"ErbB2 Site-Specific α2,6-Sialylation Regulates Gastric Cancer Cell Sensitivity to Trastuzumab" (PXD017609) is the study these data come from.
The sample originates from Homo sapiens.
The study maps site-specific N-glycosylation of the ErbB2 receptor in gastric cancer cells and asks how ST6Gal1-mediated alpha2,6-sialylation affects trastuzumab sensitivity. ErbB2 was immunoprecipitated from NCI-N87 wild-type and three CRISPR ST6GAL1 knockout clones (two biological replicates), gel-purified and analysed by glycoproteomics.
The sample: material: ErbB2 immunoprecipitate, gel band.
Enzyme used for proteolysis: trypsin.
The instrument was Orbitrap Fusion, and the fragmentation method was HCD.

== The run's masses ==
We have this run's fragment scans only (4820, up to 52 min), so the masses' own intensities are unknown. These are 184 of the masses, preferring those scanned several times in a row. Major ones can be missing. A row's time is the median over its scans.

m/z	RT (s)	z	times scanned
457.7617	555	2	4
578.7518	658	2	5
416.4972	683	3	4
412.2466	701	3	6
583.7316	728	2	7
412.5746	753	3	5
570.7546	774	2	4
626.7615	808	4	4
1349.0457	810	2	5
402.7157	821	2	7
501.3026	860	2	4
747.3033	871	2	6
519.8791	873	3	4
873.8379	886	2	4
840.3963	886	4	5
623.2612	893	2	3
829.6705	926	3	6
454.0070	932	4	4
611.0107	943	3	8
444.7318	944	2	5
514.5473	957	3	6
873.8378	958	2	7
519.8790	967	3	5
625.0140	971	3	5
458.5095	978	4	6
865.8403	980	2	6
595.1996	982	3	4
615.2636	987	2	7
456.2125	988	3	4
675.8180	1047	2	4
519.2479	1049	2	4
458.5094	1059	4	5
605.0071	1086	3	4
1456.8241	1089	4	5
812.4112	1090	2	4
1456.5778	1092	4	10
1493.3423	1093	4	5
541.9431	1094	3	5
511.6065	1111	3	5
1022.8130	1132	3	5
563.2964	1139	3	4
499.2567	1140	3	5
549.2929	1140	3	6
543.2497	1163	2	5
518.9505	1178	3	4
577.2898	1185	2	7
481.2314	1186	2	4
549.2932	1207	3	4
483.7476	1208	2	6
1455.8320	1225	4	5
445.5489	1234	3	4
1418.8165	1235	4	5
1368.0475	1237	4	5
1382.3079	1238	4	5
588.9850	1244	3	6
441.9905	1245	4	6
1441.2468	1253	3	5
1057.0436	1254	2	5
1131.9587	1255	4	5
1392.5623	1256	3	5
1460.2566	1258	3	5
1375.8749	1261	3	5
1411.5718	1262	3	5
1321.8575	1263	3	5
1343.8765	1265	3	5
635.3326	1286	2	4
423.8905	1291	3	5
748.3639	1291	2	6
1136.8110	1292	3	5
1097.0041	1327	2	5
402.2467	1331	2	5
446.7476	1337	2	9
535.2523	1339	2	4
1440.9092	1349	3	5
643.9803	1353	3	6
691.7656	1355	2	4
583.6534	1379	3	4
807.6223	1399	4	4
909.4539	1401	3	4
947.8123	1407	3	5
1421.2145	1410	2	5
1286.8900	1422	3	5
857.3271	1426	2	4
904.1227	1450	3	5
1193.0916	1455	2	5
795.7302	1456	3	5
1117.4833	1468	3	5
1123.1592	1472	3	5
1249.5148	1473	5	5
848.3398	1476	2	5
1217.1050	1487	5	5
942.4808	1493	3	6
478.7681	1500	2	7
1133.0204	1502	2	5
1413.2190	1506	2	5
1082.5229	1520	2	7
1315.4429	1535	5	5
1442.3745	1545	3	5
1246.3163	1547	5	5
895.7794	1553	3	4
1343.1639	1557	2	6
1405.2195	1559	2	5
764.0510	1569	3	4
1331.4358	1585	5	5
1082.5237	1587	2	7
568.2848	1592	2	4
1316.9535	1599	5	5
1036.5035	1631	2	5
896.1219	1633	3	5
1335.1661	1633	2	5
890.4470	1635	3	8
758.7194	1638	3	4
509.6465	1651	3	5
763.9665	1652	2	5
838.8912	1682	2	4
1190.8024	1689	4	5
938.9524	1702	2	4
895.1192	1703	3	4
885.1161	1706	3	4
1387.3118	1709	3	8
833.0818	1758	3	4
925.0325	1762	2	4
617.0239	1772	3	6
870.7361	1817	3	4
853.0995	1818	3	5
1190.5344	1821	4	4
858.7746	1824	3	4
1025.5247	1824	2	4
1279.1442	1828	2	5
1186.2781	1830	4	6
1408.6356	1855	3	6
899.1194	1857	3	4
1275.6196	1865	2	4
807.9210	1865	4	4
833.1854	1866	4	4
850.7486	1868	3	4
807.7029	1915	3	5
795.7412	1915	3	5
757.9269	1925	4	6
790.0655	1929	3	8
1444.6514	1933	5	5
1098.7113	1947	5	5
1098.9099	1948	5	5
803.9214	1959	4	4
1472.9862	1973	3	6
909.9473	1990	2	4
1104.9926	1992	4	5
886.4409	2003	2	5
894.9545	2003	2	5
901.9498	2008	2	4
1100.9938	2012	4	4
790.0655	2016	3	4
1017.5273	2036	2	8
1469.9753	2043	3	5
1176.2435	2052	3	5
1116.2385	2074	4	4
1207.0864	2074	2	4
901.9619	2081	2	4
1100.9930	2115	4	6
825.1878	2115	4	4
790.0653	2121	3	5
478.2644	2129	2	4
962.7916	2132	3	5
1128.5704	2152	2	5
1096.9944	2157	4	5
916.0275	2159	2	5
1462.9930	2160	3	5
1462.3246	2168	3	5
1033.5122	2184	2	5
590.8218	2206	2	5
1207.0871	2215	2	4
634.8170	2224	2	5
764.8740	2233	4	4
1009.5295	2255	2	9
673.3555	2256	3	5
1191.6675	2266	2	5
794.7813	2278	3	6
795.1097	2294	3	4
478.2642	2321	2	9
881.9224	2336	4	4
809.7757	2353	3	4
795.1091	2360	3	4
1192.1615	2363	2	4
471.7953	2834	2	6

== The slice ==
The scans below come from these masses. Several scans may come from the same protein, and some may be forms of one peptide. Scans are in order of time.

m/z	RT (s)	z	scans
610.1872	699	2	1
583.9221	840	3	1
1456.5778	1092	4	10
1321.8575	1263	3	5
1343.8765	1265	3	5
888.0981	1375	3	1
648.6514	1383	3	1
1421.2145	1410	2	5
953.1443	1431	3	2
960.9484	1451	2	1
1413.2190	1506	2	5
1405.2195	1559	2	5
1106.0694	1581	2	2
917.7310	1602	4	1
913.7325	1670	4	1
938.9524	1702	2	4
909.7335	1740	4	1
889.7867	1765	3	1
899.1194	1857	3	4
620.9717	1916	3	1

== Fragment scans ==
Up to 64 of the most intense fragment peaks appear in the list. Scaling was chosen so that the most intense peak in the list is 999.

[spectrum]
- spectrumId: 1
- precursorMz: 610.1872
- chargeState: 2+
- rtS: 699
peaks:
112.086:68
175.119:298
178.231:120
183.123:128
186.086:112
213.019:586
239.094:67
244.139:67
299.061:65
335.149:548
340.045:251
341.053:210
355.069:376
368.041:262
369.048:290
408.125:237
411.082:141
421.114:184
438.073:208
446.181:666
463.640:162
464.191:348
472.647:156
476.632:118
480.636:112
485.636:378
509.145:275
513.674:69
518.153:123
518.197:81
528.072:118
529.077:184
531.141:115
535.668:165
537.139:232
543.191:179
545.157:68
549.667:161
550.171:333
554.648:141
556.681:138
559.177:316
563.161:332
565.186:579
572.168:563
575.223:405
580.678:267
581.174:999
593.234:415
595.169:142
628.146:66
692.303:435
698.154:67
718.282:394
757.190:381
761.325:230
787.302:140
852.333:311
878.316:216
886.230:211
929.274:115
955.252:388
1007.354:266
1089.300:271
Peptide call: GQEC(cam)VEEC(cam)R and an iron(III) ion in place of three protons (+52.911 Da), position not fixed by the fragments
Assignment confidence: 0.90
Next best: -
Protein: Receptor tyrosine-protein kinase erbB-2 (ERBB2, P04626)
What each peak is: {"y1": 175.119, "y2": 335.149, "y3": 464.191, "y4": 593.234, "y5": 692.303, "y6": 852.333, "b2": 186.086, "b3": 368.041, "b4": 528.072, "y3-H2O": 446.181, "y4-H2O": 575.223, "a3": 340.045, "imm(R-NH3)": 112.086}

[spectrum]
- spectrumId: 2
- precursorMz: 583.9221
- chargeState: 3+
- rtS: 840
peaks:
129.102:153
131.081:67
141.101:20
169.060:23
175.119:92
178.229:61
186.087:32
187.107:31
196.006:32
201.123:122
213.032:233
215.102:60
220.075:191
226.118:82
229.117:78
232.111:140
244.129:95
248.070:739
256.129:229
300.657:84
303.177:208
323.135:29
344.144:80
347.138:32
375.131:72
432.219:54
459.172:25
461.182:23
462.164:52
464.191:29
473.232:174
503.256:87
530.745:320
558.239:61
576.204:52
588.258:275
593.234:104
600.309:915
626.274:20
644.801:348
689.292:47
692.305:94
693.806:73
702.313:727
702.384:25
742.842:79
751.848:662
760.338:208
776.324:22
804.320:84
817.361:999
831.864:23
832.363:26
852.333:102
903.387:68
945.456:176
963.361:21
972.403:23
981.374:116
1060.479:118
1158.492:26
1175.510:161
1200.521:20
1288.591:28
Peptide call: SC(cam)VDLDDKGC(cam)PAEQR
Assignment confidence: 0.99
Next best: -
Protein: Receptor tyrosine-protein kinase erbB-2 (ERBB2, P04626)
What each peak is: {"y1": 175.119, "y2": 303.177, "y3": 432.219, "y4": 503.256, "y5": 600.309, "y5²⁺": 300.657, "y6": 760.338, "y7": 817.361, "y8": 945.456, "y8²⁺": 473.232, "y9": 1060.479, "y9²⁺": 530.745, "y10": 1175.510, "y10²⁺": 588.258, "y11": 1288.591, "y11²⁺": 644.801, "y12²⁺": 702.313, "y13²⁺": 751.848, "y14²⁺": 831.864, "b2": 248.070, "b3": 347.138, "b4": 462.164, "y10-NH3": 1158.492, "y12-NH3²⁺": 693.806, "y13-H2O²⁺": 742.842, "b9-H2O": 972.403, "a2": 220.075, "internal-VD-CO": 187.107, "internal-DL-CO": 201.123, "internal-VD": 215.102, "internal-DL": 229.117, "internal-DK": 244.129, "internal-DLD": 344.144, "internal-C(cam)VD": 375.131, "internal-DLDD": 459.172, "internal-DKGC(cam)": 461.182, "y14²⁺+i": 832.363}

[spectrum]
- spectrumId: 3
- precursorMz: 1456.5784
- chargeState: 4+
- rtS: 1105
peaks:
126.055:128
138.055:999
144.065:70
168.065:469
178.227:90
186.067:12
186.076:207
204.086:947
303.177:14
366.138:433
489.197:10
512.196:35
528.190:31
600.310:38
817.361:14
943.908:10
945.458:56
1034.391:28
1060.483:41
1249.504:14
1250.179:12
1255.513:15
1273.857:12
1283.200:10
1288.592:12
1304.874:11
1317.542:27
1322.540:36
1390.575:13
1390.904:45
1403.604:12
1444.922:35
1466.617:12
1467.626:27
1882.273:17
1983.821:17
Peptide call: no confident match

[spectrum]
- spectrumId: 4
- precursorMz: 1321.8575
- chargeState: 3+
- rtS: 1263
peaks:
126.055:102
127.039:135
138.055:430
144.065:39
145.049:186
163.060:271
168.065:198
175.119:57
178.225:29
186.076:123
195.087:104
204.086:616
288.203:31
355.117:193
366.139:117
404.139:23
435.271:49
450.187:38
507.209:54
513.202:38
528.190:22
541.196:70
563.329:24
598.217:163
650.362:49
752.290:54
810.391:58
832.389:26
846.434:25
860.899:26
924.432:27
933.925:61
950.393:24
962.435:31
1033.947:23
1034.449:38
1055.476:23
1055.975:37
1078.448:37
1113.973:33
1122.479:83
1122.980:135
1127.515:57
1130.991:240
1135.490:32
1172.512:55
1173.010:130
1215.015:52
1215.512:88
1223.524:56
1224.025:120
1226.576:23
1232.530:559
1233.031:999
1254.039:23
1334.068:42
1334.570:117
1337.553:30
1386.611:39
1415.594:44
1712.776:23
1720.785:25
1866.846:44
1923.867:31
Peptide call: GHC(cam)WGPGPTQC(cam)VN(HexNAc2Hex8)C(cam)SQFLR
Assignment confidence: 0.90
Next best: -
Protein: Receptor tyrosine-protein kinase erbB-2 (ERBB2, P04626)
What each peak is: {"y1": 175.119, "y2": 288.203, "y3": 435.271, "y4": 563.329, "y5": 650.362, "y6": 810.391, "y7": 924.432, "y14²⁺": 832.389, "y15": 1720.785, "y15²⁺": 860.899, "y17²⁺": 1033.947, "b2": 195.087, "b3": 355.117, "b4": 541.196, "b5": 598.217, "b7": 752.290, "b9": 950.393, "b10": 1078.448, "b12": 1337.553, "a4": 513.202, "HexNAc fragment": 138.055, "HexNAc fragment": 144.065, "HexNAc-2H2O": 168.065, "HexNAc-H2O": 186.076, "HexNAc": 204.086, "HexHexNAc": 366.139, "Hex2HexNAc": 528.190, "Y0²⁺": 1130.991, "Y1²⁺": 1232.530, "Y2²⁺": 1334.068, "internal-C(cam)WG": 404.139, "y17²⁺+i": 1034.449, "Y1²⁺+i": 1233.031, "Y2²⁺+i": 1334.570}

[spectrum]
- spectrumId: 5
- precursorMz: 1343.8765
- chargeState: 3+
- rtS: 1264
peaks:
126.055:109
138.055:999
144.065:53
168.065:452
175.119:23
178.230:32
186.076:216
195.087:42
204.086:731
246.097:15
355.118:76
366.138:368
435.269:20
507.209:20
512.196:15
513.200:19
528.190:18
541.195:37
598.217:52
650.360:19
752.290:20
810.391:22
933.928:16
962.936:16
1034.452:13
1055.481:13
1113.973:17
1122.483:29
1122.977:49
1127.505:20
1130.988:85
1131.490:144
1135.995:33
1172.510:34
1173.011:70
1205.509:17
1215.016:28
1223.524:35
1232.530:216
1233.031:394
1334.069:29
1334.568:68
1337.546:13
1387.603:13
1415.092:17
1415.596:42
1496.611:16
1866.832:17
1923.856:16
Peptide call: GHC(cam)WGPGPTQC(cam)VN(HexNAc4Hex5Fuc1)C(cam)SQFLR
Assignment confidence: 0.90
Next best: -
Protein: Receptor tyrosine-protein kinase erbB-2 (ERBB2, P04626)
What each peak is: {"y1": 175.119, "y3": 435.269, "y5": 650.360, "y6": 810.391, "b2": 195.087, "b3": 355.118, "b4": 541.195, "b5": 598.217, "b7": 752.290, "b12": 1337.546, "a4": 513.200, "HexNAc fragment": 138.055, "HexNAc fragment": 144.065, "HexNAc-2H2O": 168.065, "HexNAc-H2O": 186.076, "HexNAc": 204.086, "HexHexNAc": 366.138, "HexHexNAcFuc": 512.196, "Hex2HexNAc": 528.190, "Y0²⁺": 1130.988, "Y1²⁺": 1232.530, "Y2²⁺": 1334.069, "Y3²⁺": 1415.092, "Y0²⁺+i": 1131.490, "Y1²⁺+i": 1233.031, "Y2²⁺+i": 1334.568, "Y3²⁺+i": 1415.596}

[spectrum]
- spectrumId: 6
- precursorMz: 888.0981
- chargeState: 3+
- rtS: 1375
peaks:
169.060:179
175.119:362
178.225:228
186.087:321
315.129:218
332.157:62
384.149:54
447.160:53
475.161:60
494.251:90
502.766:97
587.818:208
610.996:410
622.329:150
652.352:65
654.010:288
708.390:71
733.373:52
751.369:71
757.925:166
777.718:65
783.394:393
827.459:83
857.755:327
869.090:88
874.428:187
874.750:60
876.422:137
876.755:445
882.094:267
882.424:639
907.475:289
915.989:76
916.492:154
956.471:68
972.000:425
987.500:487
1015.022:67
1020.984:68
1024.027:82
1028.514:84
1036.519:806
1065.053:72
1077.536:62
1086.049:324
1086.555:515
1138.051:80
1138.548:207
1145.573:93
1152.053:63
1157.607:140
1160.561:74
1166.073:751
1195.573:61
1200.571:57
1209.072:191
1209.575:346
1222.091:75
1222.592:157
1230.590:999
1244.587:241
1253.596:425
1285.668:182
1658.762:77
Peptide call: GQEC(cam)VEEC(cam)RVLQGLPREYVNAR
Assignment confidence: 0.99
Next best: -
Protein: Receptor tyrosine-protein kinase erbB-2 (ERBB2, P04626)
What each peak is: {"y1": 175.119, "y5": 622.329, "y6": 751.369, "y7": 907.475, "y8²⁺": 502.766, "y10²⁺": 587.818, "y12²⁺": 708.390, "y13²⁺": 757.925, "y15²⁺": 915.989, "y19³⁺": 783.394, "y21³⁺": 869.090, "b2": 186.087, "b3": 315.129, "b4": 475.161, "b14": 1658.762, "b16²⁺": 956.471, "b17²⁺": 1020.984, "b19²⁺": 1152.053, "b20²⁺": 1209.072, "b21²⁺": 1244.587, "y8-NH3": 987.500, "y8-NH3²⁺": 494.251, "y10-NH3": 1157.607, "y11-NH3": 1285.668, "y14-NH3²⁺": 827.459, "y16-NH3²⁺": 972.000, "y17-NH3²⁺": 1036.519, "y18-NH3²⁺": 1086.049, "y19-NH3²⁺": 1166.073, "y20-NH3²⁺": 1230.590, "b2-NH3": 169.060, "p-H2O³⁺": 882.094, "p-NH3³⁺": 882.424, "y15²⁺+i": 916.492, "y18-NH3²⁺+i": 1086.555, "b20²⁺+i": 1209.575}

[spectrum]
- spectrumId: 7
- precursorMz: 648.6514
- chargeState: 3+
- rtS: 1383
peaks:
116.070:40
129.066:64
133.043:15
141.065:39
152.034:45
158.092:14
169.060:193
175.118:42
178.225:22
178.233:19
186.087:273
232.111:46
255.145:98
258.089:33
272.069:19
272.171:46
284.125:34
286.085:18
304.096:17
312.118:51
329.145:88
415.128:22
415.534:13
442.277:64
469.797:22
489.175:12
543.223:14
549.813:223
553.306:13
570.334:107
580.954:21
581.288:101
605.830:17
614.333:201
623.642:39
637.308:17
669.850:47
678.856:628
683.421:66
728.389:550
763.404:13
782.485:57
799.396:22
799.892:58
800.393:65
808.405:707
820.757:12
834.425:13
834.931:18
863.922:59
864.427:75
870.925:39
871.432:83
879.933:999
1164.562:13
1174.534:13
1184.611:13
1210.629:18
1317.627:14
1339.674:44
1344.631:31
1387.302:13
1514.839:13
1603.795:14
Peptide call: GQE(me)C(cam)VEEC(cam)RVLQGLPR
Assignment confidence: 0.90
Next best: -
Protein: Receptor tyrosine-protein kinase erbB-2 (ERBB2, P04626)
What each peak is: {"y1": 175.118, "y2": 272.171, "y4": 442.277, "y5": 570.334, "y6": 683.421, "y7": 782.485, "y8²⁺": 469.797, "y9²⁺": 549.813, "y10²⁺": 614.333, "y11²⁺": 678.856, "y12²⁺": 728.389, "y13²⁺": 808.405, "y14²⁺": 879.933, "b2": 186.087, "b3": 329.145, "b4": 489.175, "y2-NH3": 255.145, "y5-NH3": 553.306, "y10-NH3": 1210.629, "y11-NH3": 1339.674, "y11-H2O²⁺": 669.850, "y13-H2O²⁺": 799.396, "y13-NH3²⁺": 799.892, "y14-H2O²⁺": 870.925, "b2-NH3": 169.060, "b3-NH3": 312.118, "a2": 158.092, "internal-E(me)C(cam)-H2O": 286.085, "internal-E(me)C(cam)": 304.096, "imm(C(cam))": 133.043, "y13-NH3²⁺+i": 800.393}

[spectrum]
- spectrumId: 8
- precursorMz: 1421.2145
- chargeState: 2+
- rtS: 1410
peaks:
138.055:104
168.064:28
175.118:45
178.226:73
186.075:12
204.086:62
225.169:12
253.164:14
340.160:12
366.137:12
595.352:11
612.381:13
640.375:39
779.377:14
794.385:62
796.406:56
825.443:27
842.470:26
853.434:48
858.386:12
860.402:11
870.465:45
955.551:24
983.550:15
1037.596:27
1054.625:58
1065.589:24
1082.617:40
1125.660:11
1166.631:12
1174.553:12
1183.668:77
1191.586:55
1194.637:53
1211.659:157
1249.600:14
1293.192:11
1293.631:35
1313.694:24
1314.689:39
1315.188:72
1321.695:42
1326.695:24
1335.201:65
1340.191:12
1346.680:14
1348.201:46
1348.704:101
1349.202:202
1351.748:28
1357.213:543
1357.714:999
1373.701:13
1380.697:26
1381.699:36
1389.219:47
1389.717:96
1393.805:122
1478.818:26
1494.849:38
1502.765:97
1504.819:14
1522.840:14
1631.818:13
Peptide call: RLLQETELVEPLTPSGAM(ox)PNQAQM(ox)R
Assignment confidence: 0.90
Next best: -
Protein: Receptor tyrosine-protein kinase erbB-2 (ERBB2, P04626)
What each peak is: {"y1": 175.118, "y7": 860.402, "b5": 640.375, "b7": 870.465, "b8": 983.550, "b9": 1082.617, "b10": 1211.659, "b13": 1522.840, "y7-CH4SO": 796.406, "b2-NH3": 253.164, "b7-NH3": 853.434, "b9-NH3": 1065.589, "b10-NH3": 1194.637, "b13-H2O": 1504.819, "a5": 612.381, "a7": 842.470, "a8": 955.551, "a9": 1054.625, "a10": 1183.668, "a13": 1494.849, "p-CH4SO²⁺": 1389.219, "p-CH4SO²⁺+i": 1389.717}

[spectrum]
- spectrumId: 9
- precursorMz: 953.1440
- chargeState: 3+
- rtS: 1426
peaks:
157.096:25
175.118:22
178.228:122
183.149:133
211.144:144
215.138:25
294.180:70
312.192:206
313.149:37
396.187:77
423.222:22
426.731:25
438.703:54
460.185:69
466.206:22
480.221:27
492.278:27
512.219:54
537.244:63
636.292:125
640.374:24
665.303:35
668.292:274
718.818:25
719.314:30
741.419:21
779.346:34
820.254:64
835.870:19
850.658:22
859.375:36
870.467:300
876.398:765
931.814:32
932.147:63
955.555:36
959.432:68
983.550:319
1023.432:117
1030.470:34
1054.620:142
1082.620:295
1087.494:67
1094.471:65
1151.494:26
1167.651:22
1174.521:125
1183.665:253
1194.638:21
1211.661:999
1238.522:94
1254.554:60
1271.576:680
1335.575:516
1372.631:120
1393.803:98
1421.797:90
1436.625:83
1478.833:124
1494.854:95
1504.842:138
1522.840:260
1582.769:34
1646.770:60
Against scan 8, the neutral mass is about 16.00 Da heavier. Recurring here: scan 8's b5, b7, b8, b9, b10, b13 and y1. Shifted by that mass: that scan's y7 to 876.398.
Peptide call: RLLQETELVEPLTPSGAM(ox)PNQAQM(diox)R
Assignment confidence: 0.90
Next best: -
Protein: Receptor tyrosine-protein kinase erbB-2 (ERBB2, P04626)
What each peak is: {"y1": 175.118, "y3": 466.206, "y4": 537.244, "y5": 665.303, "y6": 779.346, "y7": 876.398, "y7²⁺": 438.703, "y8": 1023.432, "y8²⁺": 512.219, "y9": 1094.471, "y10": 1151.494, "y11": 1238.522, "y12": 1335.575, "y12²⁺": 668.292, "y13": 1436.625, "y13²⁺": 718.818, "y15": 1646.770, "b5": 640.374, "b6": 741.419, "b7": 870.467, "b8": 983.550, "b8²⁺": 492.278, "b9": 1082.620, "b10": 1211.661, "b12": 1421.797, "b13": 1522.840, "y7-NH3": 859.375, "y8-CH4SO": 959.432, "y8-CH4SO²⁺": 480.221, "y9-CH4SO": 1030.470, "y10-CH4SO": 1087.494, "y11-CH4SO": 1174.521, "y12-CH4SO": 1271.576, "y12-CH4SO²⁺": 636.292, "y13-CH4SO": 1372.631, "y15-CH4SO": 1582.769, "b7-H2O²⁺": 426.731, "b10-NH3": 1194.638, "b13-H2O": 1504.842, "a8": 955.555, "a9": 1054.620, "a10": 1183.665, "a12": 1393.803, "a13": 1494.854, "p-CH4SO³⁺": 931.814, "internal-PL-CO": 183.149, "internal-PL": 211.144, "internal-LT": 215.138, "internal-PLT-H2O": 294.180, "internal-PLT": 312.192, "internal-PSGA": 313.149, "internal-PSGAM(ox)": 460.185, "y13²⁺+i": 719.314, "p-CH4SO³⁺+i": 932.147}

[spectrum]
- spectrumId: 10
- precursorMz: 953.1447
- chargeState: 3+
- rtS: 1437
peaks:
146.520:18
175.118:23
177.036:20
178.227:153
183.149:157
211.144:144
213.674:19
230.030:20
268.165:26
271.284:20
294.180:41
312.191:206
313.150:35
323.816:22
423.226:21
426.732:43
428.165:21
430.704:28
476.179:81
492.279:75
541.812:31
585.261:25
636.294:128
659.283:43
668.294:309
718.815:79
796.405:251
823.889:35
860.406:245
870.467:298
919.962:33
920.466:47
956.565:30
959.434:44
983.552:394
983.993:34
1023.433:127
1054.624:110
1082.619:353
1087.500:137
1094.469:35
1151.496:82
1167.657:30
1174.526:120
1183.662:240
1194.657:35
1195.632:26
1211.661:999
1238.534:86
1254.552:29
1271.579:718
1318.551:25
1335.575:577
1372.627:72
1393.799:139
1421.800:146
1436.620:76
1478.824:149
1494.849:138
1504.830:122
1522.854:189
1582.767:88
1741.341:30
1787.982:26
Same precursor as scan 9 and at about the same time. A modification may sit on another residue here, which would move the fragments between the two sites. The peaks in common include that scan's y8, y9, y10, y11, y12, y12²⁺, y13 and y13²⁺.
Peptide call: RLLQETELVEPLTPSGAM(diox)PNQAQM(ox)R
Assignment confidence: 0.85
Next best: -
Protein: Receptor tyrosine-protein kinase erbB-2 (ERBB2, P04626)
What each peak is: {"y1": 175.118, "y7": 860.406, "y7²⁺": 430.704, "y8": 1023.433, "y9": 1094.469, "y10": 1151.496, "y11": 1238.534, "y12": 1335.575, "y12²⁺": 668.294, "y13": 1436.620, "y13²⁺": 718.815, "y15²⁺": 823.889, "b7": 870.467, "b8": 983.552, "b8²⁺": 492.279, "b9": 1082.619, "b9²⁺": 541.812, "b10": 1211.661, "b12": 1421.800, "b13": 1522.854, "y7-CH4SO": 796.405, "y8-CH4SO": 959.434, "y10-CH4SO": 1087.500, "y11-CH4SO": 1174.526, "y12-CH4SO": 1271.579, "y12-NH3": 1318.551, "y12-CH4SO²⁺": 636.294, "y12-H2O²⁺": 659.283, "y13-CH4SO": 1372.627, "y15-CH4SO": 1582.767, "b7-H2O²⁺": 426.732, "b13-H2O": 1504.830, "a9": 1054.624, "a10": 1183.662, "a12": 1393.799, "a13": 1494.849, "internal-PL-CO": 183.149, "internal-PL": 211.144, "internal-PLT-H2O": 294.180, "internal-PLT": 312.191, "internal-PSGA": 313.150, "internal-PSGAM(diox)": 476.179}

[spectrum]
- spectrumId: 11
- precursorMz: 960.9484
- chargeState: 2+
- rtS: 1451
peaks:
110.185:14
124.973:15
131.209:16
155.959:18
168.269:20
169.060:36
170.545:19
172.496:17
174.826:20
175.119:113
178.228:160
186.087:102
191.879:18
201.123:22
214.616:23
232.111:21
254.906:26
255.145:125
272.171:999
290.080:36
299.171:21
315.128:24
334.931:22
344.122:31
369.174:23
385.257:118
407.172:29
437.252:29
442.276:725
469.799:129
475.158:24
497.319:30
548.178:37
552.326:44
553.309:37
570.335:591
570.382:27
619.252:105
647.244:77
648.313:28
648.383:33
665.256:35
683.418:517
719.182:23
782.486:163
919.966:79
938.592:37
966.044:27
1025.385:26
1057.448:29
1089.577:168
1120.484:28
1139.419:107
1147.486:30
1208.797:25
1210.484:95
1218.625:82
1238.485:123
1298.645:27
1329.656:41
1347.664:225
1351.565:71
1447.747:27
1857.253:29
Relative to scan 7, the neutral mass is about 23.05 Da lighter. The peaks in common include scan 7's b2, y1, y2, y4, y5, y6, y7 and y8²⁺.
Peptide call: GQEC(cam)VEEC(triox)RVLQGLPR
Assignment confidence: 0.90
Next best: -
Protein: Receptor tyrosine-protein kinase erbB-2 (ERBB2, P04626)
What each peak is: {"y1": 175.119, "y2": 272.171, "y3": 385.257, "y4": 442.276, "y5": 570.335, "y6": 683.418, "y7": 782.486, "y8": 938.592, "y8²⁺": 469.799, "y9": 1089.577, "y10": 1218.625, "y11": 1347.664, "b2": 186.087, "b3": 315.128, "b4": 475.158, "b9": 1139.419, "b10": 1238.485, "b11": 1351.565, "y2-NH3": 255.145, "y5-NH3": 553.309, "y11-H2O": 1329.656, "b2-NH3": 169.060, "a10": 1210.484, "internal-EC(cam)": 290.080, "internal-LQG": 299.171, "internal-C(triox)RV": 407.172, "internal-RVLQ": 497.319}

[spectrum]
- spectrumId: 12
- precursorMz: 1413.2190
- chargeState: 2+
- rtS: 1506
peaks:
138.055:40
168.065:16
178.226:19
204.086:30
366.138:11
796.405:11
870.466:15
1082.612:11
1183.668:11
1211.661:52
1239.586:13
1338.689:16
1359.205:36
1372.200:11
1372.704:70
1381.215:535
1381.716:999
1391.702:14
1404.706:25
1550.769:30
Peptide call: RLLQETELVEPLTPSGAM(ox)PNQAQMR
Assignment confidence: 0.30
Next best: RLLQETELVEPLTPSGAMPNQAQM(ox)R 0.25
Protein: Receptor tyrosine-protein kinase erbB-2 (ERBB2, P04626), if the peptide is right
What each peak is, taking the likeliest candidate: {"b7": 870.466, "b9": 1082.612, "b10": 1211.661, "y12-CH4SO": 1239.586, "y15-CH4SO": 1550.769, "a10": 1183.668, "p-CH4SO²⁺": 1381.215, "p-NH3²⁺": 1404.706, "p-CH4SO²⁺+i": 1381.716}

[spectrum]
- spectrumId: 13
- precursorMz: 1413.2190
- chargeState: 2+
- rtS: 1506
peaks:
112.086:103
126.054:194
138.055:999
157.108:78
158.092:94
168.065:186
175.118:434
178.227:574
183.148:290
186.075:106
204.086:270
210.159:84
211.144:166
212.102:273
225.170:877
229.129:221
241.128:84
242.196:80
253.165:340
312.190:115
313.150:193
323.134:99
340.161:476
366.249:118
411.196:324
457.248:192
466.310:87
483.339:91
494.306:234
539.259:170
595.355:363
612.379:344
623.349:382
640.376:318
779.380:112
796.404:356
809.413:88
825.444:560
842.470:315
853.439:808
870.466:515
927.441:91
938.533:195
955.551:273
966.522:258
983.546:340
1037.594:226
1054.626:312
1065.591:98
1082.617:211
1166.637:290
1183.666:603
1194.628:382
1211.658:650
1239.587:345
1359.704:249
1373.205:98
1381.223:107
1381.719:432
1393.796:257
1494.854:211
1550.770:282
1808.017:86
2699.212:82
Relative to scan 8, the neutral mass is about 15.99 Da lighter. Recurring here: that scan's b5, b7, b8, b9, b10 and y1.
Peptide call: RLLQETELVEPLTPSGAM(ox)PNQAQMR
Assignment confidence: 0.65
Next best: RLLQETELVEPLTPSGAMPNQAQM(ox)R 0.25
Protein: Receptor tyrosine-protein kinase erbB-2 (ERBB2, P04626)
What each peak is, taking the likeliest candidate: {"y1": 175.118, "b5": 640.376, "b7": 870.466, "b8": 983.546, "b9": 1082.617, "b10": 1211.658, "y1-H2O": 157.108, "y1-NH3": 158.092, "y8-CH4SO": 927.441, "y12-CH4SO": 1239.587, "y15-CH4SO": 1550.770, "b2-NH3": 253.165, "b3-NH3": 366.249, "b4-NH3": 494.306, "b5-NH3": 623.349, "b7-NH3": 853.439, "b8-NH3": 966.522, "b9-NH3": 1065.591, "b10-NH3": 1194.628, "a2": 242.196, "a5": 612.379, "a7": 842.470, "a8": 955.551, "a9": 1054.626, "a10": 1183.666, "p-CH4SO²⁺": 1381.223, "internal-PLT": 312.190, "internal-PSGA": 313.150, "internal-PNQ": 340.161, "internal-PNQA": 411.196, "internal-PNQAQ": 539.259, "imm(R-NH3)": 112.086}

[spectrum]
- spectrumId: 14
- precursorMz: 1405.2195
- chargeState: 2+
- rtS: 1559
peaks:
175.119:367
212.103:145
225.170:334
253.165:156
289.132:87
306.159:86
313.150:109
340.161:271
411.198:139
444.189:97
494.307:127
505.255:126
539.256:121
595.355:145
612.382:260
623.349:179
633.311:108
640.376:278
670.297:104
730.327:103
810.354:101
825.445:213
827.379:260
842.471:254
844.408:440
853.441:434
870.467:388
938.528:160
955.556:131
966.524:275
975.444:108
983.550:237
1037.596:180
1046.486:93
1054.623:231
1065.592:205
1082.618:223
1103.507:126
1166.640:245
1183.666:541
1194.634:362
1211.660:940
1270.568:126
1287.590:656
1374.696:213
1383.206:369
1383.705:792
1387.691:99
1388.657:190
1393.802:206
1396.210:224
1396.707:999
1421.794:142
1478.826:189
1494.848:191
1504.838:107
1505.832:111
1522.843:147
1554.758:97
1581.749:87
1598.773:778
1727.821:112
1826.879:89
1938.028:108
Against scan 8, this peptide measures about 31.99 Da lighter. Recurring here: scan 8's b5, b7, b8, b9, b10, b13 and y1.
Peptide call: RLLQETELVEPLTPSGAMPNQAQMR
Assignment confidence: 0.99
Next best: -
Protein: Receptor tyrosine-protein kinase erbB-2 (ERBB2, P04626)
What each peak is: {"y1": 175.119, "y2": 306.159, "y4": 505.255, "y5": 633.311, "y7": 844.408, "y8": 975.444, "y9": 1046.486, "y10": 1103.507, "y12": 1287.590, "y15": 1598.773, "y16": 1727.821, "y17": 1826.879, "b5": 640.376, "b7": 870.467, "b8": 983.550, "b9": 1082.618, "b10": 1211.660, "b12": 1421.794, "b13": 1522.843, "y2-NH3": 289.132, "y6-NH3": 730.327, "y7-NH3": 827.379, "y12-NH3": 1270.568, "y15-NH3": 1581.749, "b2-NH3": 253.165, "b4-NH3": 494.307, "b5-NH3": 623.349, "b7-NH3": 853.441, "b8-NH3": 966.524, "b9-NH3": 1065.592, "b10-NH3": 1194.634, "b13-H2O": 1504.838, "a5": 612.382, "a7": 842.471, "a8": 955.556, "a9": 1054.623, "a10": 1183.666, "a12": 1393.802, "a13": 1494.848, "p-H2O²⁺": 1396.210, "p-NH3²⁺": 1396.707, "internal-PN": 212.103, "internal-PSGA": 313.150, "internal-PNQ": 340.161, "internal-PNQA": 411.198, "internal-PSGAM": 444.189, "internal-PNQAQ": 539.256, "internal-PNQAQM": 670.297, "b13-H2O+i": 1505.832}

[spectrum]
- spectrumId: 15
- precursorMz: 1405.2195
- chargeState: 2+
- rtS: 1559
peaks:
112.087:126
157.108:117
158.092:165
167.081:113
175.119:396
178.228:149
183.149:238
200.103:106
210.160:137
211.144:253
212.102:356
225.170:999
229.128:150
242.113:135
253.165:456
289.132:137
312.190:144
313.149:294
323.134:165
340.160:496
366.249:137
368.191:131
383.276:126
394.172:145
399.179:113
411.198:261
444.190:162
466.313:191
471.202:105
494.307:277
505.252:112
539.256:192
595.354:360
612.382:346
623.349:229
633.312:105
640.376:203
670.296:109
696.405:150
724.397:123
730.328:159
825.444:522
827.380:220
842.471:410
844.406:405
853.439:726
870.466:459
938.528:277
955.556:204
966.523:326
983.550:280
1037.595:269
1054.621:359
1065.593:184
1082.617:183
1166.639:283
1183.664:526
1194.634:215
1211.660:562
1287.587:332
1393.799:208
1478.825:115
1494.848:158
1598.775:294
The same precursor as scan 14 and at about the same time. The peaks in common include that scan's b9, b10, y1, y4, y5, y7, y12 and y15.
Peptide call: RLLQETELVEPLTPSGAMPNQAQMR
Assignment confidence: 0.90
Next best: -
Protein: Receptor tyrosine-protein kinase erbB-2 (ERBB2, P04626)
What each peak is: {"y1": 175.119, "y4": 505.252, "y5": 633.312, "y7": 844.406, "y12": 1287.587, "y15": 1598.775, "b3": 383.276, "b5": 640.376, "b7": 870.466, "b8": 983.550, "b9": 1082.617, "b10": 1211.660, "y1-H2O": 157.108, "y1-NH3": 158.092, "y2-NH3": 289.132, "y6-NH3": 730.328, "y7-NH3": 827.380, "b2-NH3": 253.165, "b3-NH3": 366.249, "b4-NH3": 494.307, "b5-NH3": 623.349, "b6-NH3": 724.397, "b7-NH3": 853.439, "b8-NH3": 966.523, "b9-NH3": 1065.593, "b10-NH3": 1194.634, "a5": 612.382, "a7": 842.471, "a8": 955.556, "a9": 1054.621, "a10": 1183.664, "internal-PL-CO": 183.149, "internal-QA": 200.103, "internal-PL": 211.144, "internal-PN": 212.102, "internal-PSG": 242.113, "internal-PLT": 312.190, "internal-PSGA": 313.149, "internal-PNQ": 340.160, "internal-PNQA": 411.198, "internal-PSGAM": 444.190, "internal-MPNQ": 471.202, "internal-PNQAQ": 539.256, "internal-PNQAQM": 670.296, "imm(R-NH3)": 112.087}

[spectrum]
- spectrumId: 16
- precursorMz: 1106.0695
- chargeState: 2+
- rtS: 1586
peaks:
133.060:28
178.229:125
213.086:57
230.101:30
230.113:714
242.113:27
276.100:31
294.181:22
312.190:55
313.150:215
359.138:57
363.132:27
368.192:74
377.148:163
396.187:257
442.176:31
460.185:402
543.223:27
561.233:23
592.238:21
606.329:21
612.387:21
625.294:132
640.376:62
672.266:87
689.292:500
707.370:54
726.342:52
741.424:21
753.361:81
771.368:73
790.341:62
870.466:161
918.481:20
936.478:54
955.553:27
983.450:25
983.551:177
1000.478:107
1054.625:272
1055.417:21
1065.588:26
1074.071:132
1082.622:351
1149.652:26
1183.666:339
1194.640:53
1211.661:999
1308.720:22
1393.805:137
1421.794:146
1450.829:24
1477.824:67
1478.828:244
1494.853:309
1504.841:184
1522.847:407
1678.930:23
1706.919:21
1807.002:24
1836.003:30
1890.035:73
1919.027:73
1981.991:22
Compared with scan 8, this peptide measures about 630.29 Da lighter. The peaks in common include scan 8's b5, b7, b8, b9, b10 and b13. Moved by the same mass: scan 8's y7 to 230.113 (y2 here).
Peptide call: RLLQETELVEPLTPSGAM(ox)PN
Assignment confidence: 0.99
Next best: -
Protein: Receptor tyrosine-protein kinase erbB-2 (ERBB2, P04626)
What each peak is: {"y1": 133.060, "y2": 230.113, "y3": 377.148, "y6": 592.238, "y7": 689.292, "y8": 790.341, "y10": 1000.478, "b5": 640.376, "b6": 741.424, "b7": 870.466, "b8": 983.551, "b9": 1082.622, "b10": 1211.661, "b10²⁺": 606.329, "b11": 1308.720, "b12": 1421.794, "b13": 1522.847, "b15": 1706.919, "y2-NH3": 213.086, "y3-CH4SO": 313.150, "y3-H2O": 359.138, "y7-CH4SO": 625.294, "y7-NH3": 672.266, "y8-CH4SO": 726.342, "y10-CH4SO": 936.478, "y10-NH3": 983.450, "b9-NH3": 1065.588, "b10-NH3": 1194.640, "b13-H2O": 1504.841, "a8": 955.553, "a9": 1054.625, "a10": 1183.666, "a12": 1393.805, "a13": 1494.853, "a15": 1678.930, "p-CH4SO²⁺": 1074.071, "internal-PSG": 242.113, "internal-GAM(ox)": 276.100, "internal-PLT-H2O": 294.181, "internal-PLT": 312.190, "internal-SGAM(ox)": 363.132, "internal-PSGAM(ox)": 460.185}

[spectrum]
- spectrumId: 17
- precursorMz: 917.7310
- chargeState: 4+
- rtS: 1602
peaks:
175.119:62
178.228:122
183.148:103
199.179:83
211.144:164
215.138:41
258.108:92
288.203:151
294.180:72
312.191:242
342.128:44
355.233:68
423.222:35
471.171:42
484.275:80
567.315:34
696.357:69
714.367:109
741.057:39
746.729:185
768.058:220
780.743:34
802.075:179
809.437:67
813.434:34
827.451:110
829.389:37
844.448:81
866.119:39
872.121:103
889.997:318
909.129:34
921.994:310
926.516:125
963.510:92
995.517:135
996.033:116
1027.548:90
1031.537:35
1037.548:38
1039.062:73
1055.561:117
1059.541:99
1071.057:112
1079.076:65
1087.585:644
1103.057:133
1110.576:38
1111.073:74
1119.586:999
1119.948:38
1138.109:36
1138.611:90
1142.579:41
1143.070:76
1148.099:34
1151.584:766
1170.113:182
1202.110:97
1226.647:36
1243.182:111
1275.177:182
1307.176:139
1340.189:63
Peptide call: LLQETELVEPLTPSGAM(ox)PNQAQM(ox)RILKETELR
Assignment confidence: 0.90
Next best: -
Protein: Receptor tyrosine-protein kinase erbB-2 (ERBB2, P04626)
What each peak is: {"y1": 175.119, "y2": 288.203, "y15²⁺": 921.994, "y16²⁺": 995.517, "y18²⁺": 1059.541, "y19²⁺": 1103.057, "y20²⁺": 1151.584, "y20³⁺": 768.058, "y21²⁺": 1202.110, "y23²⁺": 1307.176, "b3": 355.233, "b4": 484.275, "b6": 714.367, "b7": 827.451, "b8": 926.516, "b9": 1055.561, "y15-CH4SO²⁺": 889.997, "y16-CH4SO²⁺": 963.510, "y18-CH4SO²⁺": 1027.548, "y19-CH4SO²⁺": 1071.057, "y20-CH4SO²⁺": 1119.586, "y20-H2O²⁺": 1142.579, "y20-NH3²⁺": 1143.070, "y21-CH4SO²⁺": 1170.113, "y23-CH4SO²⁺": 1275.177, "b5-H2O": 567.315, "b6-H2O": 696.357, "b7-H2O": 809.437, "b9-H2O": 1037.548, "a2": 199.179, "internal-PLT-H2O": 294.180, "internal-PLT": 312.191}

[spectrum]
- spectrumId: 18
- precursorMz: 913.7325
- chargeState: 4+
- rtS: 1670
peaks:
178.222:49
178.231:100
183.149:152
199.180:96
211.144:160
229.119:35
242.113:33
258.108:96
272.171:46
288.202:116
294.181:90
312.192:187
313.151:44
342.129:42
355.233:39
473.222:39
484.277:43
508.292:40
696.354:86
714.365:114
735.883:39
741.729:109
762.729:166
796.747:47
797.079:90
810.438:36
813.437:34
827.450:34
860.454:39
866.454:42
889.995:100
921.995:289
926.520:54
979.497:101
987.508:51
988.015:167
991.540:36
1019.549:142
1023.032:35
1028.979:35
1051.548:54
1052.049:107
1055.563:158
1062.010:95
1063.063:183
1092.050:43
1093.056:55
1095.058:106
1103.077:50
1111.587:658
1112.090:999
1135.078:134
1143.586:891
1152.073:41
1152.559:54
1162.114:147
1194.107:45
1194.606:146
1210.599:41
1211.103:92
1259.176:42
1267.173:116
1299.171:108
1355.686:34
Against scan 17, this peptide measures about 15.99 Da lighter. Shared peaks include that scan's b3, b4, b6, b7, b8, b9, y2 and y15²⁺. Moved by the same mass, divided by the ion's charge: that scan's y16²⁺ to 987.508, y18²⁺ to 1051.548, y19²⁺ to 1095.058, y20²⁺ to 1143.586, y20³⁺ to 762.729.
Peptide call: LLQETELVEPLTPSGAMPNQAQM(ox)RILKETELR
Assignment confidence: 0.85
Next best: -
Protein: Receptor tyrosine-protein kinase erbB-2 (ERBB2, P04626)
What each peak is: {"y2": 288.202, "y15²⁺": 921.995, "y16²⁺": 987.508, "y17²⁺": 1023.032, "y18²⁺": 1051.548, "y19²⁺": 1095.058, "y20²⁺": 1143.586, "y20³⁺": 762.729, "y21²⁺": 1194.107, "y23²⁺": 1299.171, "y23³⁺": 866.454, "b3": 355.233, "b4": 484.277, "b6": 714.365, "b7": 827.450, "b8": 926.520, "b9": 1055.563, "y15-CH4SO²⁺": 889.995, "y18-CH4SO²⁺": 1019.549, "y19-CH4SO²⁺": 1063.063, "y20-CH4SO²⁺": 1111.587, "y20-NH3²⁺": 1135.078, "y21-CH4SO²⁺": 1162.114, "y23-CH4SO²⁺": 1267.173, "b6-H2O": 696.354, "a2": 199.180, "internal-PSG": 242.113, "internal-PLT-H2O": 294.181, "internal-PLT": 312.192, "internal-PSGA": 313.151, "internal-ETEL": 473.222, "y18²⁺+i": 1052.049, "y20-CH4SO²⁺+i": 1112.090}

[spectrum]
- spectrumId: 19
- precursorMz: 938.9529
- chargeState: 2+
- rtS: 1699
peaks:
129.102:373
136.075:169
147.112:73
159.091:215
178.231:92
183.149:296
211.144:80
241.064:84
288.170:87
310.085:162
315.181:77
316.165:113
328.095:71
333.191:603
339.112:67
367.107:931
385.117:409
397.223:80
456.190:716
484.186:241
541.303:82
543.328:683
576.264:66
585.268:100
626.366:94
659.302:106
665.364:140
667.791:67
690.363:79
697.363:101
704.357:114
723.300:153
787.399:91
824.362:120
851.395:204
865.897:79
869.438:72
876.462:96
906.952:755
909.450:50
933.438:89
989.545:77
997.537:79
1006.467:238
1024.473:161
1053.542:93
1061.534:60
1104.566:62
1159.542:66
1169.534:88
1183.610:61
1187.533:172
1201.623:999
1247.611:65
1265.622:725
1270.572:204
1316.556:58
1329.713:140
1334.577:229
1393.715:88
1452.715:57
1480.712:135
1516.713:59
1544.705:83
Peptide call: C(pyrocam)PSGVKPDLSYM(ox)PIWK
Assignment confidence: 0.75
Next best: -
Protein: Receptor tyrosine-protein kinase erbB-2 (ERBB2, P04626), if the peptide is right
What each peak is: {"y1": 147.112, "y2": 333.191, "y4": 543.328, "y5": 690.363, "y8": 1053.542, "y10": 1265.622, "y11": 1393.715, "y11²⁺": 697.363, "b2": 241.064, "b3": 328.095, "b4": 385.117, "b5": 484.186, "b8": 824.362, "b10": 1024.473, "b11": 1187.533, "b12": 1334.577, "b12²⁺": 667.791, "b14": 1544.705, "b15²⁺": 865.897, "y1-H2O": 129.102, "y2-H2O": 315.181, "y2-NH3": 316.165, "y5-CH4SO": 626.366, "y7-CH4SO": 876.462, "y8-CH4SO": 989.545, "y9-CH4SO": 1104.566, "y10-CH4SO": 1201.623, "y10-H2O": 1247.611, "y11-CH4SO": 1329.713, "y11-CH4SO²⁺": 665.364, "b3-H2O": 310.085, "b4-H2O": 367.107, "b10-H2O": 1006.467, "b11-H2O": 1169.534, "b11-H2O²⁺": 585.268, "b12-CH4SO": 1270.572, "b12-H2O": 1316.556, "b14-CH4SO": 1480.712, "a5": 456.190, "a11": 1159.542, "a14": 1516.713, "p-CH4SO²⁺": 906.952, "internal-PI-CO": 183.149, "internal-PI": 211.144, "internal-PIW": 397.223, "internal-PDLSY": 576.264, "internal-PDLSYM(ox)": 723.300, "imm(Y)": 136.075, "imm(W)": 159.091}

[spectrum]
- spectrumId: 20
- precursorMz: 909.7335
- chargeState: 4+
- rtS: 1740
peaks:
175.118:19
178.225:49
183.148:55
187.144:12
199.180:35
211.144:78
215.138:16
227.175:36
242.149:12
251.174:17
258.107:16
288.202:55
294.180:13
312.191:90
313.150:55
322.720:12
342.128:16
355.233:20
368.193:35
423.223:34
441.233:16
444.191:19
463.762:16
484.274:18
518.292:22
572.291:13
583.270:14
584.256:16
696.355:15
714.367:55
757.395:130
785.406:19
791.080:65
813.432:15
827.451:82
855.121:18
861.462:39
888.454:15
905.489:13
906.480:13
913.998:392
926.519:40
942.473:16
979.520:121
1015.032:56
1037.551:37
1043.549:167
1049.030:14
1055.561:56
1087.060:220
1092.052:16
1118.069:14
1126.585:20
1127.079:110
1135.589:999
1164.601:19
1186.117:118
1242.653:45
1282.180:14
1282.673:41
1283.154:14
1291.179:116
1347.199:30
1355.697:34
Compared with scan 18, the neutral mass is about 16.00 Da lighter. Shared peaks include scan 18's b3, b4, b6, b7, b8, b9 and y2. Moved by the same mass, divided by the ion's charge: scan 18's y15²⁺ to 913.998, y16²⁺ to 979.520, y17²⁺ to 1015.032, y18²⁺ to 1043.549, y19²⁺ to 1087.060.
Peptide call: LLQETELVEPLTPSGAMPNQAQMRILKETELR
Assignment confidence: 0.99
Next best: -
Protein: Receptor tyrosine-protein kinase erbB-2 (ERBB2, P04626)
What each peak is: {"y1": 175.118, "y2": 288.202, "y4": 518.292, "y15²⁺": 913.998, "y16²⁺": 979.520, "y17²⁺": 1015.032, "y18²⁺": 1043.549, "y19²⁺": 1087.060, "y20²⁺": 1135.589, "y20³⁺": 757.395, "y21²⁺": 1186.117, "y21³⁺": 791.080, "y22²⁺": 1242.653, "y23²⁺": 1291.179, "y24²⁺": 1355.697, "b2": 227.175, "b3": 355.233, "b4": 484.274, "b6": 714.367, "b7": 827.451, "b8": 926.519, "b9": 1055.561, "y20-H2O²⁺": 1126.585, "y20-NH3²⁺": 1127.079, "y23-H2O²⁺": 1282.180, "y23-NH3²⁺": 1282.673, "y24-NH3²⁺": 1347.199, "b6-H2O": 696.355, "b9-H2O": 1037.551, "a2": 199.180, "internal-PL-CO": 183.148, "internal-LT-CO": 187.144, "internal-PL": 211.144, "internal-LT": 215.138, "internal-LQ": 242.149, "internal-QE": 258.107, "internal-PLT-H2O": 294.180, "internal-PLT": 312.191, "internal-PSGA": 313.150, "internal-EPLT": 441.233, "internal-PSGAM": 444.191}

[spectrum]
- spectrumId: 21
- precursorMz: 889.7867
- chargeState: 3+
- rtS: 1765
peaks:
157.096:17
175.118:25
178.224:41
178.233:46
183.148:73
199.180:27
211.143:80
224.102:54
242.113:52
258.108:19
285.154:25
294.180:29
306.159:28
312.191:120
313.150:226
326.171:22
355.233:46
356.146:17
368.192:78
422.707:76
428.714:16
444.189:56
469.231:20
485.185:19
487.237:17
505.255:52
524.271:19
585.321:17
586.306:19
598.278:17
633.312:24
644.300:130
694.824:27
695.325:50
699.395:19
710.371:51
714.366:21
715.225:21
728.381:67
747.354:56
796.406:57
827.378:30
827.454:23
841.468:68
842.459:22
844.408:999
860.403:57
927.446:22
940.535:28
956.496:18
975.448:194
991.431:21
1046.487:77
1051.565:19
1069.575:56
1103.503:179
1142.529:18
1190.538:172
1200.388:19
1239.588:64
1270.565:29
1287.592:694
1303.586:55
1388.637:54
Compared with scan 14, the neutral mass is about 142.09 Da lighter. Recurring here: scan 14's y2, y4, y5, y7, y8, y9, y10 and y12. Moved by the same mass: scan 14's b7 to 728.381 (b6 here), b8 to 841.468 (b7 here), b9 to 940.535 (b8 here), b10 to 1069.575 (b9 here).
Peptide call: LLQETE(me)LVEPLTPSGAMPNQAQMR
Assignment confidence: 0.80
Next best: LLQE(me)TELVEPLTPSGAMPNQAQMR 0.05
Protein: Receptor tyrosine-protein kinase erbB-2 (ERBB2, P04626)
What each peak is, taking the likeliest candidate: {"y1": 175.118, "y2": 306.159, "y4": 505.255, "y5": 633.312, "y6": 747.354, "y7": 844.408, "y7²⁺": 422.707, "y8": 975.448, "y9": 1046.487, "y10": 1103.503, "y11": 1190.538, "y12": 1287.592, "y12²⁺": 644.300, "y13": 1388.637, "y13²⁺": 694.824, "b3": 355.233, "b5": 585.321, "b6": 728.381, "b7": 841.468, "b8": 940.535, "b9": 1069.575, "y7-NH3": 827.378, "y12-NH3": 1270.565, "b6-H2O": 710.371, "b9-H2O": 1051.565, "a2": 199.180, "internal-PL-CO": 183.148, "internal-PL": 211.143, "internal-PSG-H2O": 224.102, "internal-PSG": 242.113, "internal-QE": 258.108, "internal-PLT-H2O": 294.180, "internal-PLT": 312.191, "internal-PSGA": 313.150, "internal-VEP": 326.171, "internal-PSGAM": 444.189, "internal-ETE(me)L": 487.237}

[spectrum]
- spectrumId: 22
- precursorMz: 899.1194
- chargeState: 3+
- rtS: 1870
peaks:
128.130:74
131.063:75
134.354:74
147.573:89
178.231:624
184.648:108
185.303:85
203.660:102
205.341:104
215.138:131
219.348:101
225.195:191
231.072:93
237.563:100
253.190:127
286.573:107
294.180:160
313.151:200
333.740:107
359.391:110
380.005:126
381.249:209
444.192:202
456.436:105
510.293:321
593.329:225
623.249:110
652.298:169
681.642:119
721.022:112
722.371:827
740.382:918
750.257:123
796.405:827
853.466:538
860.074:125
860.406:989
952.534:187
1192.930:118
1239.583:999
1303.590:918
Peptide call: (+26)-LLQETELVEPLTPSGAMPNQAQM(ox)R
Assignment confidence: 0.40
Next best: -
Protein: Receptor tyrosine-protein kinase erbB-2 (ERBB2, P04626), if the peptide is right
What each peak is: {"y7": 860.406, "y12": 1303.590, "y12²⁺": 652.298, "b2": 253.190, "b3": 381.249, "b4": 510.293, "b6": 740.382, "b7": 853.466, "b8": 952.534, "y7-CH4SO": 796.405, "y12-CH4SO": 1239.583, "b5-H2O": 593.329, "b6-H2O": 722.371, "a2": 225.195, "internal-LT": 215.138, "internal-PSGA": 313.151, "internal-PSGAM": 444.192}

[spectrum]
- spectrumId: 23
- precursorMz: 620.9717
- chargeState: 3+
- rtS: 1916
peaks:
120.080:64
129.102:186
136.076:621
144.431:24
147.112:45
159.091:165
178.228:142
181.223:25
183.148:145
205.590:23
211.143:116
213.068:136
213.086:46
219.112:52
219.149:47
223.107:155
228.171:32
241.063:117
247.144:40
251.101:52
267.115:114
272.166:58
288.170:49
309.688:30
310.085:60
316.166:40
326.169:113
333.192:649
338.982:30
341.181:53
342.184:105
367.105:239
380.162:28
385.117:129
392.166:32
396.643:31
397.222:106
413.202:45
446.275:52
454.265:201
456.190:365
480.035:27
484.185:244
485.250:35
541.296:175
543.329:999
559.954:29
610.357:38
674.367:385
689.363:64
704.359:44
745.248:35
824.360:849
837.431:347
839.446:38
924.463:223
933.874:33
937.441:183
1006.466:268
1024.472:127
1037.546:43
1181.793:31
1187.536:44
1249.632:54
Peptide call: C(pyrocam)PSGVKPDLSYMPIWK
Assignment confidence: 0.75
Next best: -
Protein: Receptor tyrosine-protein kinase erbB-2 (ERBB2, P04626), if the peptide is right
What each peak is: {"y1": 147.112, "y2": 333.192, "y3": 446.275, "y4": 543.329, "y4²⁺": 272.166, "y5": 674.367, "y6": 837.431, "y7": 924.463, "y8": 1037.546, "y10": 1249.632, "y11²⁺": 689.363, "b2": 241.063, "b4": 385.117, "b5": 484.185, "b8": 824.360, "b9": 937.441, "b10": 1024.472, "b11": 1187.536, "y1-H2O": 129.102, "y2-NH3": 316.166, "b3-H2O": 310.085, "b4-H2O": 367.105, "b10-H2O": 1006.466, "a2": 213.068, "a5": 456.190, "internal-PI-CO": 183.148, "internal-PI": 211.143, "internal-PD": 213.086, "internal-SY-CO": 223.107, "internal-VK": 228.171, "internal-SY": 251.101, "internal-PDL": 326.169, "internal-KPD": 341.181, "internal-MPI": 342.184, "internal-YMP": 392.166, "internal-PIW": 397.222, "internal-PDLS": 413.202, "internal-KPDL": 454.265, "imm(Y)": 136.076, "imm(W)": 159.091}

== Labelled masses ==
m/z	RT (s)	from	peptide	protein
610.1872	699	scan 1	GQEC(cam)VEEC(cam)R with an iron(III) ion in place of three protons (+52.911 Da) (unlocalised)	ERBB2
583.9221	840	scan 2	SC(cam)VDLDDKGC(cam)PAEQR	ERBB2
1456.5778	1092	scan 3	unknown	-
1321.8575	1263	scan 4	GHC(cam)WGPGPTQC(cam)VN(HexNAc2Hex8)C(cam)SQFLR	ERBB2
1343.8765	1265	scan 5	GHC(cam)WGPGPTQC(cam)VN(HexNAc4Hex5Fuc1)C(cam)SQFLR	ERBB2
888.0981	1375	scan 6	GQEC(cam)VEEC(cam)RVLQGLPREYVNAR	ERBB2
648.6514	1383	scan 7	GQE(me)C(cam)VEEC(cam)RVLQGLPR	ERBB2
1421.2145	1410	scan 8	RLLQETELVEPLTPSGAM(ox)PNQAQM(ox)R	ERBB2
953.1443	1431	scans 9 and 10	RLLQETELVEPLTPSGAM(ox)PNQAQM(diox)R	ERBB2
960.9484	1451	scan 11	GQEC(cam)VEEC(triox)RVLQGLPR	ERBB2
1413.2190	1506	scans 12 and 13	RLLQETELVEPLTPSGAM(ox)PNQAQMR (site uncertain)	ERBB2
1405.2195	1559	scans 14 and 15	RLLQETELVEPLTPSGAMPNQAQMR	ERBB2
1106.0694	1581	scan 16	RLLQETELVEPLTPSGAM(ox)PN	ERBB2
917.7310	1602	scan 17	LLQETELVEPLTPSGAM(ox)PNQAQM(ox)RILKETELR	ERBB2
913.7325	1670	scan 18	LLQETELVEPLTPSGAMPNQAQM(ox)RILKETELR	ERBB2
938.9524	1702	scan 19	C(pyrocam)PSGVKPDLSYM(ox)PIWK (uncertain)	ERBB2, if the peptide is right
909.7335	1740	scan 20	LLQETELVEPLTPSGAMPNQAQMRILKETELR	ERBB2
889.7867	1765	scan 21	LLQETE(me)LVEPLTPSGAMPNQAQMR (site uncertain)	ERBB2
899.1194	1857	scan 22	(+26)-LLQETELVEPLTPSGAMPNQAQM(ox)R (only a guess)	ERBB2, if the peptide is right
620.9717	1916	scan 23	C(pyrocam)PSGVKPDLSYMPIWK (uncertain)	ERBB2, if the peptide is right

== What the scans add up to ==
- Scans 1, 2, 4, 5, 6, 7, 8, 9, 10, 11, 13, 14, 15, 16, 17, 18, 20 and 21: 9 peptides of Receptor tyrosine-protein kinase erbB-2 (ERBB2, P04626). These scans cover residues 518-558, 633-647 and 689-721 of its 1255 residues. Scans 12, 19, 22 and 23 may belong here too.